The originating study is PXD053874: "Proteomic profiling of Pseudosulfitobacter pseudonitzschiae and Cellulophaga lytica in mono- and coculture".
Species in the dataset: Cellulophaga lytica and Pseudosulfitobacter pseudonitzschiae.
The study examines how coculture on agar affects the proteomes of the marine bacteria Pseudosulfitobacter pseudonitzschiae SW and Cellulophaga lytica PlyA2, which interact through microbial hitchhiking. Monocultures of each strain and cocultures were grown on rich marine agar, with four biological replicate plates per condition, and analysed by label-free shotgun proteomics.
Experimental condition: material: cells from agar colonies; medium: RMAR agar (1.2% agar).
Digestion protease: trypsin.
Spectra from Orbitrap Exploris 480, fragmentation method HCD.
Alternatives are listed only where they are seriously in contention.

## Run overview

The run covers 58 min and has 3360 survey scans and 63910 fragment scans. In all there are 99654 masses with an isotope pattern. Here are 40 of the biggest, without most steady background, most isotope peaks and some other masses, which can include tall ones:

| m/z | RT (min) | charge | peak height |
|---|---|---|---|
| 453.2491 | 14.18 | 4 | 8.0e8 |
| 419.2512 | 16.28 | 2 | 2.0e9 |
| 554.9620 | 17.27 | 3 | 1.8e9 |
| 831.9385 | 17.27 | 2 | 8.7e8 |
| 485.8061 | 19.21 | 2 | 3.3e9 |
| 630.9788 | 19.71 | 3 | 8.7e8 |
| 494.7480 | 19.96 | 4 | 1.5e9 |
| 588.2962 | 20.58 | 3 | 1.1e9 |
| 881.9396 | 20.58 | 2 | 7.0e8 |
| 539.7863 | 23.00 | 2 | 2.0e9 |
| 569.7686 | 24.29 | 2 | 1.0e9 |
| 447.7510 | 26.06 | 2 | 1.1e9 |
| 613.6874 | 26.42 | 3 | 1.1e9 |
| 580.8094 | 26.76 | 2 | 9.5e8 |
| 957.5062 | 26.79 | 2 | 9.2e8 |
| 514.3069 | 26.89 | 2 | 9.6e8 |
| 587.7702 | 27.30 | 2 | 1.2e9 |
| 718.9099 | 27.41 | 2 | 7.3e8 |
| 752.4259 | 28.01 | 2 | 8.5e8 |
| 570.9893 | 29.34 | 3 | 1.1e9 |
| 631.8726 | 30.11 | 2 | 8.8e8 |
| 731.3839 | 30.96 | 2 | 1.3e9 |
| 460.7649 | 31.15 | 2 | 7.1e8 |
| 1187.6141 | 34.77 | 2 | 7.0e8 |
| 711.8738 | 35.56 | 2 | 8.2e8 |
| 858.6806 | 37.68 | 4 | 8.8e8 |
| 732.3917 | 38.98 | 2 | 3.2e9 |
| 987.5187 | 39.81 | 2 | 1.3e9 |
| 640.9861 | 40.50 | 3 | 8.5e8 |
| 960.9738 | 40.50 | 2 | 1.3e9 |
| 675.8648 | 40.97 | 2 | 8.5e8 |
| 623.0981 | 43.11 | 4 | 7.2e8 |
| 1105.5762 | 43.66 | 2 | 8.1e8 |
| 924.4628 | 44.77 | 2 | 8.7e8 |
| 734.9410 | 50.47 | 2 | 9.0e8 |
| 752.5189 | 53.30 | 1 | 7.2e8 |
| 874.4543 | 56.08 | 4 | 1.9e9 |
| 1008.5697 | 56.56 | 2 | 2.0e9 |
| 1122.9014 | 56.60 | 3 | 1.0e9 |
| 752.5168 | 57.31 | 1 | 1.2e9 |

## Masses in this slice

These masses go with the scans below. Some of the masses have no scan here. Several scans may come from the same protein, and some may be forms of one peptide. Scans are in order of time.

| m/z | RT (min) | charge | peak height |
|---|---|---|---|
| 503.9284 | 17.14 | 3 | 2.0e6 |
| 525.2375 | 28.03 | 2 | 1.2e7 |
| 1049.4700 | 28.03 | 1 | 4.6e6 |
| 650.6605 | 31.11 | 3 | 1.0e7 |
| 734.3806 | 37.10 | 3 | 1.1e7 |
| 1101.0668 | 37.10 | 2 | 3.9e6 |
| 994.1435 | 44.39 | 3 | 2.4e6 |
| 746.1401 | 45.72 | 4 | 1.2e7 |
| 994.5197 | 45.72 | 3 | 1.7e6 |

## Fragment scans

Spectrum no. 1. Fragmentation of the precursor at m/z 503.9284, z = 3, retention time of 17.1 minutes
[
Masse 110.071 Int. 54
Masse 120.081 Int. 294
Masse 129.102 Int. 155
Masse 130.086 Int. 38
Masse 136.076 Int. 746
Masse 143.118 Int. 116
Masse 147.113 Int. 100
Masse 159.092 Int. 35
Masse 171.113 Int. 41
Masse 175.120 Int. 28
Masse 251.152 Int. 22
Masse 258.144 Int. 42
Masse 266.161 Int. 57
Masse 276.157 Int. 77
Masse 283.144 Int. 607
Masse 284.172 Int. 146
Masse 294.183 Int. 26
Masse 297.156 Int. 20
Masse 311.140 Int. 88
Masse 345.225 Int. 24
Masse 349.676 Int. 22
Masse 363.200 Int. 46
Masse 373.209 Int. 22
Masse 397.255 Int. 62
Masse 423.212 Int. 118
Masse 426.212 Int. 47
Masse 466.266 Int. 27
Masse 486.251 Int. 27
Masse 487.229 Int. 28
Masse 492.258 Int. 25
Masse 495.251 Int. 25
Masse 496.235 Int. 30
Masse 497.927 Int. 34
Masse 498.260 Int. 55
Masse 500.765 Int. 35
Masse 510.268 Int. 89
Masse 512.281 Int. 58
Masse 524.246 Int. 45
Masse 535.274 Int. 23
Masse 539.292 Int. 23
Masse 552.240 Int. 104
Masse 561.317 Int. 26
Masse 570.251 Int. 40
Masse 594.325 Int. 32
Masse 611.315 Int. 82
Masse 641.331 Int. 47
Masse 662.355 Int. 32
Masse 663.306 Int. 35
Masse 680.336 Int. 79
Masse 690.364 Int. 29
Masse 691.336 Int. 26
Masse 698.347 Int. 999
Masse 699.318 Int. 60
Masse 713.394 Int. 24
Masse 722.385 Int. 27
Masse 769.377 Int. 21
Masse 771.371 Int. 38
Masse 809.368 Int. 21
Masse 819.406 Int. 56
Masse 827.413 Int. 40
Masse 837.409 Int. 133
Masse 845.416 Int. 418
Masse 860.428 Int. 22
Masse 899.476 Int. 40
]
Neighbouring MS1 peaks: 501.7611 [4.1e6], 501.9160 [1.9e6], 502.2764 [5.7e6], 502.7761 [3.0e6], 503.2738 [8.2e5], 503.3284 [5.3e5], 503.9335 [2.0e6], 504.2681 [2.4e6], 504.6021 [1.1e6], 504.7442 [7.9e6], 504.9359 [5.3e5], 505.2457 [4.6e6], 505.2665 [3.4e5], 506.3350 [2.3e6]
Rank 1: RPGDITTAYADTTK (80%) or something else (20%)
From: UDP-glucose 4-epimerase (Celly_1621, F0RAA1), if the peptide is right
Assigned peaks:
| m/z | ion |
|---|---|
| 129.102 | y1-H2O |
| 130.086 | y1-NH3 |
| 136.076 | immonium Y |
| 147.113 | y1 |
| 349.676 | y6(2+) |
| 426.212 | b4 |
| 497.927 | parent-H2O(3+) |
| 498.260 | parent-H2O(3+) iso1 |
| 535.274 | y5 |
| 539.292 | b5 |
| 680.336 | y6-H2O |
| 698.347 | y6 |
| 769.377 | y7 |

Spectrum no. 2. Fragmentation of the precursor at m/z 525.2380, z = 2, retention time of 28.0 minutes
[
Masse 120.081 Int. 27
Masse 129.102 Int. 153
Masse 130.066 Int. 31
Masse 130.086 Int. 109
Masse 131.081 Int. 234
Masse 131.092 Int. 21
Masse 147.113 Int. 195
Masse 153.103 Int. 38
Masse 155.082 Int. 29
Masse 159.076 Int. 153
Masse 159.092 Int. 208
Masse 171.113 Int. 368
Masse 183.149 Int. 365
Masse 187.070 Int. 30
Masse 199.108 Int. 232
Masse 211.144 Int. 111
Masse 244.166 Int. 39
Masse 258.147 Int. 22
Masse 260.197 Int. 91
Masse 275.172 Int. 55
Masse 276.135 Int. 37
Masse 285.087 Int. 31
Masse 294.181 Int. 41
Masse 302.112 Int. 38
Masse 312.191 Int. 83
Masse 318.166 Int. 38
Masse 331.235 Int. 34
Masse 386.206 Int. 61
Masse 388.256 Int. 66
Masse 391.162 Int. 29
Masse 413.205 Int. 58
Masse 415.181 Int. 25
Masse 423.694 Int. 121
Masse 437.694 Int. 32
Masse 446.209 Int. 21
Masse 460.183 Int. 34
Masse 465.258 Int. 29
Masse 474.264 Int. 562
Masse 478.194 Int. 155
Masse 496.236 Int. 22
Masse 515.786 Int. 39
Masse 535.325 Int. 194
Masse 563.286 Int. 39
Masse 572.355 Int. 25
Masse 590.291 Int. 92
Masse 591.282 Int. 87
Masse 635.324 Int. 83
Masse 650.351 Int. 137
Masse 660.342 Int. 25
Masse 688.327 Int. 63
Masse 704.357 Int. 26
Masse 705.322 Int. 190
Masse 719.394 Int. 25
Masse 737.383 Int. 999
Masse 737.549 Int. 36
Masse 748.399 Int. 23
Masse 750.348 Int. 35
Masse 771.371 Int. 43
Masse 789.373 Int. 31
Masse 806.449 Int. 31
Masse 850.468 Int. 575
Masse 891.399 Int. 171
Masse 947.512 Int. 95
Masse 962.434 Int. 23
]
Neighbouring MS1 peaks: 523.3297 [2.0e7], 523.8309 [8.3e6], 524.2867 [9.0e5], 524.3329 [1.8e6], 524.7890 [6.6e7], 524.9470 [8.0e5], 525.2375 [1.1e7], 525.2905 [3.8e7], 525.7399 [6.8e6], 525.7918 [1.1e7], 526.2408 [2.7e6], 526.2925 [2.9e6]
Rank 1: SAWDWEQK (99%)
From: UDP-glucose 4-epimerase (Celly_1621, F0RAA1)
Assigned peaks:
| m/z | ion |
|---|---|
| 129.102 | y1-H2O |
| 130.086 | y1-NH3 |
| 131.081 | a2 |
| 147.113 | y1 |
| 159.076 | b2 |
| 159.092 | immonium W |
| 258.147 | y2-NH3 |
| 275.172 | y2 |
| 386.206 | y3-H2O |
| 437.694 | y6-NH3(2+) |
| 446.209 | y6(2+) |
| 460.183 | b4 |
| 590.291 | y4 |
| 705.322 | y5 |
| 891.399 | y6 |
| 962.434 | y7 |
Looks chimeric with: TPISDFGAIK [z=2] - b2 199.108, y2 260.197, b3 312.191, y3 331.235, y4 388.256, y5 535.325, y6 650.351, y7 737.383, b8 789.373, y8 850.468

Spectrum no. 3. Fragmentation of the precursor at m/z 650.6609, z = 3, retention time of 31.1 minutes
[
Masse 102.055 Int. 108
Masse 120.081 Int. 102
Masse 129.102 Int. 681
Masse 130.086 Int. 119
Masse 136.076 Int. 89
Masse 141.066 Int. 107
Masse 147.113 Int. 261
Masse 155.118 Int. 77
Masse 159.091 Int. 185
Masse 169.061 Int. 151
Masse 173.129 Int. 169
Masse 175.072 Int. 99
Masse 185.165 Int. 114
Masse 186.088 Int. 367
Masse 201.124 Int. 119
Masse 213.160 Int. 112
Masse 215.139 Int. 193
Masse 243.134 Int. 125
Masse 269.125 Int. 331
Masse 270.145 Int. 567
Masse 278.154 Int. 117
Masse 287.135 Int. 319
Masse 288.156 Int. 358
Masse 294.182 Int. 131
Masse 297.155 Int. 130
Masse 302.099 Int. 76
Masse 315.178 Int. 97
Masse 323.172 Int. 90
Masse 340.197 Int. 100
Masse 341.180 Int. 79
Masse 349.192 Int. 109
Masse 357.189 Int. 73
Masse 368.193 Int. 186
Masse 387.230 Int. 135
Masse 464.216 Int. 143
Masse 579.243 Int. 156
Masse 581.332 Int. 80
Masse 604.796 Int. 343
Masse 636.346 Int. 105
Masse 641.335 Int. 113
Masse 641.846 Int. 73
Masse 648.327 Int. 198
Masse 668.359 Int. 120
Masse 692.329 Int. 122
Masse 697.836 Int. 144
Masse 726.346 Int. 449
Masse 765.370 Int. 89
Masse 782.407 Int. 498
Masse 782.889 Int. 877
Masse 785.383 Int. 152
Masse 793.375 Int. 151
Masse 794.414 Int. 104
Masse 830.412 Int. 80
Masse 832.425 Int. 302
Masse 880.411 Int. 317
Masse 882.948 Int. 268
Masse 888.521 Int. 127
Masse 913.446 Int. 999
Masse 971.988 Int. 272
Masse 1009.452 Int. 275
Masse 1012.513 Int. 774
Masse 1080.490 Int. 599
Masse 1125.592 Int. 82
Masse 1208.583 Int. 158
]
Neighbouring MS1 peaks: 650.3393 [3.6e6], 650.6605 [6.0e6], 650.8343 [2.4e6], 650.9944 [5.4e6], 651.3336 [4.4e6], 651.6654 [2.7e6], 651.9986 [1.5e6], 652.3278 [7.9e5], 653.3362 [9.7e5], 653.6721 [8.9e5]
Rank 1: ANTVLGWKAESTLDDAMK (99%)
From: UDP-glucose 4-epimerase (Celly_1621, F0RAA1)
Assigned peaks:
| m/z | ion |
|---|---|
| 102.055 | immonium E |
| 129.102 | y1-H2O |
| 130.086 | y1-NH3 |
| 147.113 | y1 |
| 159.091 | immonium W |
| 169.061 | b2-NH3 |
| 173.129 | TV-CO internal |
| 185.165 | VL-CO internal |
| 186.088 | b2 |
| 201.124 | TV internal |
| 213.160 | VL internal |
| 215.139 | TL internal |
| 269.125 | b3-H2O |
| 278.154 | y2 |
| 287.135 | b3 |
| 302.099 | DDA internal |
| 349.192 | y3 |
| 368.193 | b4-H2O |
| 464.216 | y4 |
| 579.243 | y5 |
| 604.796 | y11(2+) |
| 692.329 | y6 |
| 697.836 | y12(2+) |
| 726.346 | y13(2+) |
| 782.889 | y14(2+) |
| 793.375 | y7 |
| 832.425 | y15(2+) |
| 880.411 | y8 |
| 882.948 | y16(2+) |
| 1009.452 | y9 |
| 1080.490 | y10 |
| 1208.583 | y11 |
Looks chimeric with: SSIVMNSSSLFK [z=2] - b2 175.072, b3 288.156, y2 294.182, y5 581.332, y6 668.359, y7 782.407, y8 913.446, y9 1012.513, y10 1125.592

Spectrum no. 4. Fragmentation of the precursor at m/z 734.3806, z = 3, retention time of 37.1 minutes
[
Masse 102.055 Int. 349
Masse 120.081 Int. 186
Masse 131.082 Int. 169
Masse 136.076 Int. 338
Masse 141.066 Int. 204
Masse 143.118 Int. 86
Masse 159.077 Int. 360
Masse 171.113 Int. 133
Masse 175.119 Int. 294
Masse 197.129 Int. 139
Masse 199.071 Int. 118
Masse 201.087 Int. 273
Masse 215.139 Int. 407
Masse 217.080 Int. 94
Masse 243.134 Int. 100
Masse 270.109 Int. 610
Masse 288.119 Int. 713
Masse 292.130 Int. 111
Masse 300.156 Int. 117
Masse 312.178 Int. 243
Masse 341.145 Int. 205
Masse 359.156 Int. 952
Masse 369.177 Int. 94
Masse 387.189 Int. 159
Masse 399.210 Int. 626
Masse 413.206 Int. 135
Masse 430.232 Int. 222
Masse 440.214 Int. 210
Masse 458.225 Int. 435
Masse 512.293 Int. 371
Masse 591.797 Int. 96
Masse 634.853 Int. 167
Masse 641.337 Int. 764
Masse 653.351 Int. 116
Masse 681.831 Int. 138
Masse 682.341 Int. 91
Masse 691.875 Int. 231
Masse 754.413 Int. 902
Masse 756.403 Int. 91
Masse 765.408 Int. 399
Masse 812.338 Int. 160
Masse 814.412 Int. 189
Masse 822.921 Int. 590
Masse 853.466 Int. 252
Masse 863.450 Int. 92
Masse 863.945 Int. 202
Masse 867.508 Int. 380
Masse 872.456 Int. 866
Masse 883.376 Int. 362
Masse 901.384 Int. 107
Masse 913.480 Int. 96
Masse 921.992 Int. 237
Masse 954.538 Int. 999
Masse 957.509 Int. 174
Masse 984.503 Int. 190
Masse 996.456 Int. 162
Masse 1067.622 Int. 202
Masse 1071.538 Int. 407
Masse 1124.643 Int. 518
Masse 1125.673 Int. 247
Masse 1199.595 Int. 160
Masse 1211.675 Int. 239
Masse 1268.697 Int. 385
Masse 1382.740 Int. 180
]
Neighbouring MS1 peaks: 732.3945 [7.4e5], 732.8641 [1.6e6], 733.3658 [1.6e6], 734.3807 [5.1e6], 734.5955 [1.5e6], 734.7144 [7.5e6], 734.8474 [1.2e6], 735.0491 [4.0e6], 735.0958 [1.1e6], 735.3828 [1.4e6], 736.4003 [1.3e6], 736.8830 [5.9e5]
Rank 1: ASEAVVDFNGSGLSLIEISHR (99%)
From: Phosphoserine aminotransferase (serC, F0RCS5)
Assigned peaks:
| m/z | ion |
|---|---|
| 102.055 | immonium E |
| 120.081 | immonium F |
| 131.082 | a2 |
| 141.066 | b2-H2O |
| 143.118 | AV-CO internal |
| 159.077 | b2 |
| 171.113 | AV internal |
| 175.119 | y1 |
| 199.071 | SE-H2O internal |
| 201.087 | EA internal |
| 217.080 | SE internal |
| 270.109 | b3-H2O |
| 288.119 | b3 |
| 312.178 | y2 |
| 341.145 | b4-H2O |
| 359.156 | b4 |
| 387.189 | SEAV internal |
| 399.210 | y3 |
| 430.232 | a5 |
| 440.214 | b5-H2O |
| 458.225 | b5 |
| 512.293 | y4 |
| 634.853 | y12(2+) |
| 641.337 | y5 |
| 691.875 | y13(2+) |
| 756.403 | y14-H2O(2+) |
| 765.408 | y14(2+) |
| 814.412 | y15-NH3(2+) |
| 822.921 | y15(2+) |
| 863.450 | y16-H2O(2+) |
| 863.945 | y16-NH3(2+) |
| 867.508 | y7 |
| 872.456 | y16(2+) |
| 913.480 | y17-NH3(2+) |
| 921.992 | y17(2+) |
| 954.538 | y8 |
| 957.509 | y18(2+) |
| 1067.622 | y9 |
| 1124.643 | y10 |
| 1211.675 | y11 |
| 1268.697 | y12 |
| 1382.740 | y13 |
Looks chimeric with: EIGMDHFALENDSLYQSMVTNNLHR [z=4] - b2 243.134, b3 300.156, y5 653.351, y7 853.466, b8 901.384, y8 984.503, y9 1071.538, y10 1199.595

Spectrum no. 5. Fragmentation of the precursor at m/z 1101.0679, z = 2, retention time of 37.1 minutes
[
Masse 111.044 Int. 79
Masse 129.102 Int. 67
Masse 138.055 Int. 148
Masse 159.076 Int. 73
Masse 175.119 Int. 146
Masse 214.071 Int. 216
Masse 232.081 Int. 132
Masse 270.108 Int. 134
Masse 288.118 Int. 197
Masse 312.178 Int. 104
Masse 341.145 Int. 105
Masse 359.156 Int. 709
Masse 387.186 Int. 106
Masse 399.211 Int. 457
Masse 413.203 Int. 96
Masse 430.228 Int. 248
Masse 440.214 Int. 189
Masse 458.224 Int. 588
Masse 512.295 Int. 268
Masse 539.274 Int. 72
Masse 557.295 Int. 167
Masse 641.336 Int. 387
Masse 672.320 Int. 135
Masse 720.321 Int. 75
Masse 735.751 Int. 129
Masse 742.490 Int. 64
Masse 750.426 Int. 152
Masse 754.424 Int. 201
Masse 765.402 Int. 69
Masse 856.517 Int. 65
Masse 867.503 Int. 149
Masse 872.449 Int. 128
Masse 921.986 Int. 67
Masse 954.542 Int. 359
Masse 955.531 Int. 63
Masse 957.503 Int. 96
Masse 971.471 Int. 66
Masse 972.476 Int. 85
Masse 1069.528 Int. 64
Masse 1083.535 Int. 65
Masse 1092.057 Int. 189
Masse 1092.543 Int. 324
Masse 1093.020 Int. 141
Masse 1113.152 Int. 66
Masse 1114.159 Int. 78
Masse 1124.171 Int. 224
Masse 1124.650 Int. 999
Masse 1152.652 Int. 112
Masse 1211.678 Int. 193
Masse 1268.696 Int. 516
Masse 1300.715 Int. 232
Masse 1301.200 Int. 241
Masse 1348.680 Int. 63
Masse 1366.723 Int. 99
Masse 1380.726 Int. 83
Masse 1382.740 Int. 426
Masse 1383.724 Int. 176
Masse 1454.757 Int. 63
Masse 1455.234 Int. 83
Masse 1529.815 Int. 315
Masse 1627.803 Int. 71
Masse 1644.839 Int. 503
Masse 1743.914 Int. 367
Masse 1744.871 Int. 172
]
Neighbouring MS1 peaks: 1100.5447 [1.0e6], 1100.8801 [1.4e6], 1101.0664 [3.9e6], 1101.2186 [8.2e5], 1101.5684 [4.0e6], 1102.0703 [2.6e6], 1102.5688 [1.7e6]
Same neutral mass as scan 4, in a different charge state and at about the same time. Shared peaks include scan 4's y10, y11, y12, y13, y14(2+), y16(2+), y17(2+) and y18(2+).
Rank 1: ASEAVVDFNGSGLSLIEISHR (99%)
From: Phosphoserine aminotransferase (serC, F0RCS5)
Assigned peaks:
| m/z | ion |
|---|---|
| 159.076 | b2 |
| 175.119 | y1 |
| 270.108 | b3-H2O |
| 288.118 | b3 |
| 312.178 | y2 |
| 341.145 | b4-H2O |
| 359.156 | b4 |
| 387.186 | SEAV internal |
| 399.211 | y3 |
| 430.228 | a5 |
| 440.214 | b5-H2O |
| 458.224 | b5 |
| 512.295 | y4 |
| 539.274 | b6-H2O |
| 557.295 | b6 |
| 641.336 | y5 |
| 672.320 | b7 |
| 754.424 | y6 |
| 765.402 | y14(2+) |
| 867.503 | y7 |
| 872.449 | y16(2+) |
| 921.986 | y17(2+) |
| 954.542 | y8 |
| 957.503 | y18(2+) |
| 1092.057 | parent-H2O(2+) |
| 1092.543 | parent-NH3(2+) |
| 1124.650 | y10 |
| 1211.678 | y11 |
| 1268.696 | y12 |
| 1382.740 | y13 |
| 1529.815 | y14 |
| 1627.803 | y15-NH3 |
| 1644.839 | y15 |
| 1743.914 | y16 |

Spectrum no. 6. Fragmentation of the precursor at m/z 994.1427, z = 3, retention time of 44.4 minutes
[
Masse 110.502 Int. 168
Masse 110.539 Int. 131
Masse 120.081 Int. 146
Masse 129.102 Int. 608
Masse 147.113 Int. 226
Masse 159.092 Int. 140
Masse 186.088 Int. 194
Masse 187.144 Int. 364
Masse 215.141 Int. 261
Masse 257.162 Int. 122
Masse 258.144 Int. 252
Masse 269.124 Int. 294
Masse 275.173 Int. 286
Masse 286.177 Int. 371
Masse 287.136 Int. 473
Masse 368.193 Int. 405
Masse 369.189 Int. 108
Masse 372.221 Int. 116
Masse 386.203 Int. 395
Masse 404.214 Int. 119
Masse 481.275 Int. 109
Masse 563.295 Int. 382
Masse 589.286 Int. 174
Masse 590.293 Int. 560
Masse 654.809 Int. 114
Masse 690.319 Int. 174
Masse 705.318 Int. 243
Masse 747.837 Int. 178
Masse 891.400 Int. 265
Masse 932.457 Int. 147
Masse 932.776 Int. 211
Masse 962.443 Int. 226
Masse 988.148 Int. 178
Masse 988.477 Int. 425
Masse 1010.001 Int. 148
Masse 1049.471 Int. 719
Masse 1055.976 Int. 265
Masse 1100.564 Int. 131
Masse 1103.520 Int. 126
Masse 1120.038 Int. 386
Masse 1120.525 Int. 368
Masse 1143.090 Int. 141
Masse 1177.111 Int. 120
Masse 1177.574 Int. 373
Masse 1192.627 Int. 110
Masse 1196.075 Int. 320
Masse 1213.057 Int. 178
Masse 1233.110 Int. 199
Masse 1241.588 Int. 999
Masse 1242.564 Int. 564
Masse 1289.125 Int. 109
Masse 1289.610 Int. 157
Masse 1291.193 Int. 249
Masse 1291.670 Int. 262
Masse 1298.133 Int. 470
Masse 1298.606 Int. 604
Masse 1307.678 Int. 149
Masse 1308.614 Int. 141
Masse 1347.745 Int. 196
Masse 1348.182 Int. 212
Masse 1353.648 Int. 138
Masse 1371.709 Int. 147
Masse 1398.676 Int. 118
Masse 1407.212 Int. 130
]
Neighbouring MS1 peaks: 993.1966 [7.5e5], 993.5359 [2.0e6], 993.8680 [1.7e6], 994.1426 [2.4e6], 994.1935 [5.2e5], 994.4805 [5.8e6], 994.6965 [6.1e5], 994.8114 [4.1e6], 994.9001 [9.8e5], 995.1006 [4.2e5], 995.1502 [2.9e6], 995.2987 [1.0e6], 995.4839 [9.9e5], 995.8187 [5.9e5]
Against scan 3, this peptide measures about 1030.45 Da heavier. Recurring here: that scan's b2, b3 and y1. Moved by the same mass, divided by the ion's charge: that scan's y2 to 1308.614 (y10 here), y11(2+) to 1120.038 (y19(2+) here), y12(2+) to 1213.057 (y20(2+) here), y13(2+) to 1241.588 (y21(2+) here), y14(2+) to 1298.133 (y22(2+) here).
Rank 1: ANTVLGWKAESTLDDAMKSAWDWEQK (99%)
From: UDP-glucose 4-epimerase (Celly_1621, F0RAA1)
Assigned peaks:
| m/z | ion |
|---|---|
| 129.102 | y1-H2O |
| 147.113 | y1 |
| 159.092 | immonium W |
| 186.088 | b2 |
| 187.144 | TL-CO internal |
| 215.141 | TL internal |
| 257.162 | y2-H2O |
| 258.144 | y2-NH3 |
| 269.124 | b3-H2O |
| 275.173 | y2 |
| 287.136 | b3 |
| 368.193 | b4-H2O |
| 386.203 | b4 |
| 404.214 | y3 |
| 481.275 | b5-H2O |
| 589.286 | y9(2+) |
| 590.293 | y4 |
| 654.809 | y10(2+) |
| 690.319 | y11(2+) |
| 705.318 | y5 |
| 747.837 | y12(2+) |
| 891.400 | y6 |
| 932.457 | y24(3+) |
| 962.443 | y7 |
| 988.148 | parent-H2O(3+) |
| 988.477 | parent-NH3(3+) |
| 1010.001 | b19(2+) |
| 1049.471 | y8 |
| 1055.976 | y18(2+) |
| 1120.038 | y19(2+) |
| 1177.574 | y9 |
| 1196.075 | b22(2+) |
| 1213.057 | y20(2+) |
| 1241.588 | y21(2+) |
| 1289.125 | b23(2+) |
| 1289.610 | y22-NH3(2+) |
| 1298.133 | y22(2+) |
| 1308.614 | y10 |
| 1353.648 | b24(2+) |
| 1371.709 | b13 |

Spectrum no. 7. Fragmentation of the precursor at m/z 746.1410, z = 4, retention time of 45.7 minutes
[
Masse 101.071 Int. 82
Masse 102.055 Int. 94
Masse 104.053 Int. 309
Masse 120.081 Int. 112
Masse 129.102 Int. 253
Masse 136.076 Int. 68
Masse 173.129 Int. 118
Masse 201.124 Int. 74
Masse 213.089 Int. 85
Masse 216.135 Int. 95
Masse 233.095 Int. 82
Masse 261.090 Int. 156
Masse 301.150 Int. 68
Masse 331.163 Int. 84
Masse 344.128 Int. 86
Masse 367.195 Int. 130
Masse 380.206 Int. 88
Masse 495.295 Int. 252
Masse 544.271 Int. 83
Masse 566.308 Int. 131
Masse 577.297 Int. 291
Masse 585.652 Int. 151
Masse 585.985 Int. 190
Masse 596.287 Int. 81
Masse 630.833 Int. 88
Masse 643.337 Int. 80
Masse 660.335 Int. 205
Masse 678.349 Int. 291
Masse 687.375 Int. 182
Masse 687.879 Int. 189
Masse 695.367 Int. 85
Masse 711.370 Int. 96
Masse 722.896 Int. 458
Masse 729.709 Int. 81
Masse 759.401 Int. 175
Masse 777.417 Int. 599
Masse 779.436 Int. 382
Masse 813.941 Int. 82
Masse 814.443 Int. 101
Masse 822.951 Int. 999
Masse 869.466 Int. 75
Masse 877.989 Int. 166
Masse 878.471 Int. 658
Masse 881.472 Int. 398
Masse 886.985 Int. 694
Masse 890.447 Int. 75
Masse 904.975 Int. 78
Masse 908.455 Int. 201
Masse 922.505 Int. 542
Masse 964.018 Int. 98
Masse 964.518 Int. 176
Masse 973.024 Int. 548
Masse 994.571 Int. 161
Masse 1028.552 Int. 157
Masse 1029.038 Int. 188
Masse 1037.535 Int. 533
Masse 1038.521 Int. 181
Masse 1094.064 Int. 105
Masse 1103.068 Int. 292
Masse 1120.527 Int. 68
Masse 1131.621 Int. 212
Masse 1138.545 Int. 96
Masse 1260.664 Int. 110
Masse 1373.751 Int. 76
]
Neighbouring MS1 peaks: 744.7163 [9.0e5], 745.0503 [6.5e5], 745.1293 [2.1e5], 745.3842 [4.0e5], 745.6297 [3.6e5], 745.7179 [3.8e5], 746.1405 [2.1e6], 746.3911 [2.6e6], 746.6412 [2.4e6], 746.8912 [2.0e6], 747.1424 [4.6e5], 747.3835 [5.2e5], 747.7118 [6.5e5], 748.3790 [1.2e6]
Rank 1: SKDFVTVMETAQSLALEHLGLTDKGYK (99%)
From: Phosphoserine aminotransferase (serC, F0RCS5)
Assigned peaks:
| m/z | ion |
|---|---|
| 101.071 | immonium Q |
| 102.055 | immonium E |
| 104.053 | immonium M |
| 120.081 | immonium F |
| 129.102 | y1-H2O |
| 136.076 | immonium Y |
| 173.129 | VT-CO internal |
| 201.124 | VT internal |
| 216.135 | b2 |
| 233.095 | ME-CO internal |
| 261.090 | ME internal |
| 301.150 | TAQ internal |
| 331.163 | b3 |
| 367.195 | y3 |
| 380.206 | b7-H2O(2+) |
| 495.295 | y4 |
| 566.308 | y10(2+) |
| 577.297 | b5 |
| 596.287 | b11-H2O(2+) |
| 630.833 | y11(2+) |
| 660.335 | b6-H2O |
| 678.349 | b6 |
| 687.375 | y12(2+) |
| 687.879 | y12(2+) iso1 |
| 711.370 | y6 |
| 722.896 | y13(2+) |
| 759.401 | b7-H2O |
| 777.417 | b7 |
| 779.436 | y14(2+) |
| 813.941 | y15-H2O(2+) |
| 814.443 | y15-NH3(2+) |
| 822.951 | y15(2+) |
| 877.989 | y16-H2O(2+) |
| 878.471 | y16-NH3(2+) |
| 881.472 | y8 |
| 886.985 | y16(2+) |
| 890.447 | b8-H2O |
| 908.455 | b8 |
| 922.505 | y17(2+) |
| 964.018 | y18-H2O(2+) |
| 964.518 | y18-NH3(2+) |
| 973.024 | y18(2+) |
| 994.571 | y9 |
| 1028.552 | y19-H2O(2+) |
| 1029.038 | y19-NH3(2+) |
| 1037.535 | y19(2+) |
| 1094.064 | y20-H2O(2+) |
| 1103.068 | y20(2+) |
| 1120.527 | b10-H2O |
| 1131.621 | y10 |
| 1138.545 | b10 |
| 1260.664 | y11 |
| 1373.751 | y12 |

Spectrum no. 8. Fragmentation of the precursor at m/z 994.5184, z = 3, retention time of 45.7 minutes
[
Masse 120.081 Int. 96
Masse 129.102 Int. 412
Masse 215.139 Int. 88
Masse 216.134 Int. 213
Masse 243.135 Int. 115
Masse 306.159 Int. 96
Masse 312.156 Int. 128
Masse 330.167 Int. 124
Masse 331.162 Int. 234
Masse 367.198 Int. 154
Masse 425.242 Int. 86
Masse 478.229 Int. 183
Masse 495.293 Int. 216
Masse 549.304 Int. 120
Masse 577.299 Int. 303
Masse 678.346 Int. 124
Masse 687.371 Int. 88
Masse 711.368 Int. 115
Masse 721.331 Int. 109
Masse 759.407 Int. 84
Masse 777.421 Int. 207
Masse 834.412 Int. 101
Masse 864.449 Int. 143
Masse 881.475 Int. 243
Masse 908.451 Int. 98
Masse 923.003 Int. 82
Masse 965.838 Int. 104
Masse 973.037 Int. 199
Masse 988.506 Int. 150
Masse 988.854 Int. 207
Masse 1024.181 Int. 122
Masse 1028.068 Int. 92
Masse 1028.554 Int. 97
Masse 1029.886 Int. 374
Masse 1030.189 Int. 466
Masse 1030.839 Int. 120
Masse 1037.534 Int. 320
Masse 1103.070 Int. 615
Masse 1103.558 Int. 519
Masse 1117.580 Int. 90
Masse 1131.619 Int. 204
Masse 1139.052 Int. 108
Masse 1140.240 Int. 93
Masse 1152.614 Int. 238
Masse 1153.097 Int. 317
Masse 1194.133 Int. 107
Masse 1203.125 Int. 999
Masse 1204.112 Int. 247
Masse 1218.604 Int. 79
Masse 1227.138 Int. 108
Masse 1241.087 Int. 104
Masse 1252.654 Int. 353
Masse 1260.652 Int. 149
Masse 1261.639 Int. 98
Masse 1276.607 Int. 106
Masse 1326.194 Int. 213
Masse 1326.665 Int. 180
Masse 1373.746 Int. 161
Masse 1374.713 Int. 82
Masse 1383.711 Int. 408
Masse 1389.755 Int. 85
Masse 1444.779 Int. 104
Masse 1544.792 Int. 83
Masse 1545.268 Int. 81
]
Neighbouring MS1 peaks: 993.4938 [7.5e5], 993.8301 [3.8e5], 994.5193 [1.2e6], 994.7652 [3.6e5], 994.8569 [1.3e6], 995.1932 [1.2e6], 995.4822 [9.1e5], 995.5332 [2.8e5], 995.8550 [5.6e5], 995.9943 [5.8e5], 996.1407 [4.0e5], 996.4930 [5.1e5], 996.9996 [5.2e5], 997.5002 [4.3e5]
The same neutral mass as scan 7, in a different charge state and at about the same time. Recurring here: that scan's y6, y8, y10, y11, y12, y12(2+), y19(2+) and y20(2+).
Rank 1: SKDFVTVMETAQSLALEHLGLTDKGYK (99%)
From: Phosphoserine aminotransferase (serC, F0RCS5)
Assigned peaks:
| m/z | ion |
|---|---|
| 120.081 | immonium F |
| 129.102 | y1-H2O |
| 215.139 | LT internal |
| 216.134 | b2 |
| 243.135 | LE internal |
| 312.156 | LTD-H2O internal |
| 330.167 | LTD internal |
| 331.162 | b3 |
| 367.198 | y3 |
| 478.229 | b4 |
| 495.293 | y4 |
| 549.304 | a5 |
| 577.299 | b5 |
| 678.346 | b6 |
| 687.371 | y12(2+) |
| 711.368 | y6 |
| 759.407 | b7-H2O |
| 777.421 | b7 |
| 864.449 | y8-NH3 |
| 881.475 | y8 |
| 908.451 | b8 |
| 988.506 | parent-H2O(3+) |
| 1037.534 | y19(2+) |
| 1103.070 | y20(2+) |
| 1131.619 | y10 |
| 1152.614 | y21(2+) |
| 1203.125 | y22(2+) |
| 1252.654 | y23(2+) |
| 1260.652 | y11 |
| 1326.194 | y24(2+) |
| 1373.746 | y12 |
| 1374.713 | y25-H2O(2+) |
| 1383.711 | y25(2+) |
| 1444.779 | y13 |

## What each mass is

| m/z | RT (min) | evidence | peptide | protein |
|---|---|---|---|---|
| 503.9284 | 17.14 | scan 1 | RPGDITTAYADTTK (uncertain) | UDP-glucose 4-epimerase (F0RAA1), if the peptide is right |
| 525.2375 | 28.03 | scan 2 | SAWDWEQK | UDP-glucose 4-epimerase (F0RAA1) |
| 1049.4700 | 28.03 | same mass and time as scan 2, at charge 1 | SAWDWEQK | UDP-glucose 4-epimerase (F0RAA1) |
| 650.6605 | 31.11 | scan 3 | ANTVLGWKAESTLDDAMK | UDP-glucose 4-epimerase (F0RAA1) |
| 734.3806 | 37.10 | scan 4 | ASEAVVDFNGSGLSLIEISHR | serC |
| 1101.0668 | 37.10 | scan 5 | ASEAVVDFNGSGLSLIEISHR | serC |
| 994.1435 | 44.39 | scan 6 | ANTVLGWKAESTLDDAMKSAWDWEQK | UDP-glucose 4-epimerase (F0RAA1) |
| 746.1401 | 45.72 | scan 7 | SKDFVTVMETAQSLALEHLGLTDKGYK | serC |
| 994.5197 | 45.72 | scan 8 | SKDFVTVMETAQSLALEHLGLTDKGYK | serC |

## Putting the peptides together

- Scans 2, 3 and 6: 3 peptides of UDP-glucose 4-epimerase (Celly_1621, F0RAA1). These scans cover residues 310-335 of its 338 residues. Scan 1 may belong here too.
- Scans 4, 5, 7 and 8: 2 peptides of Phosphoserine aminotransferase (serC, F0RCS5). These scans cover residues 21-68 of its 354 residues.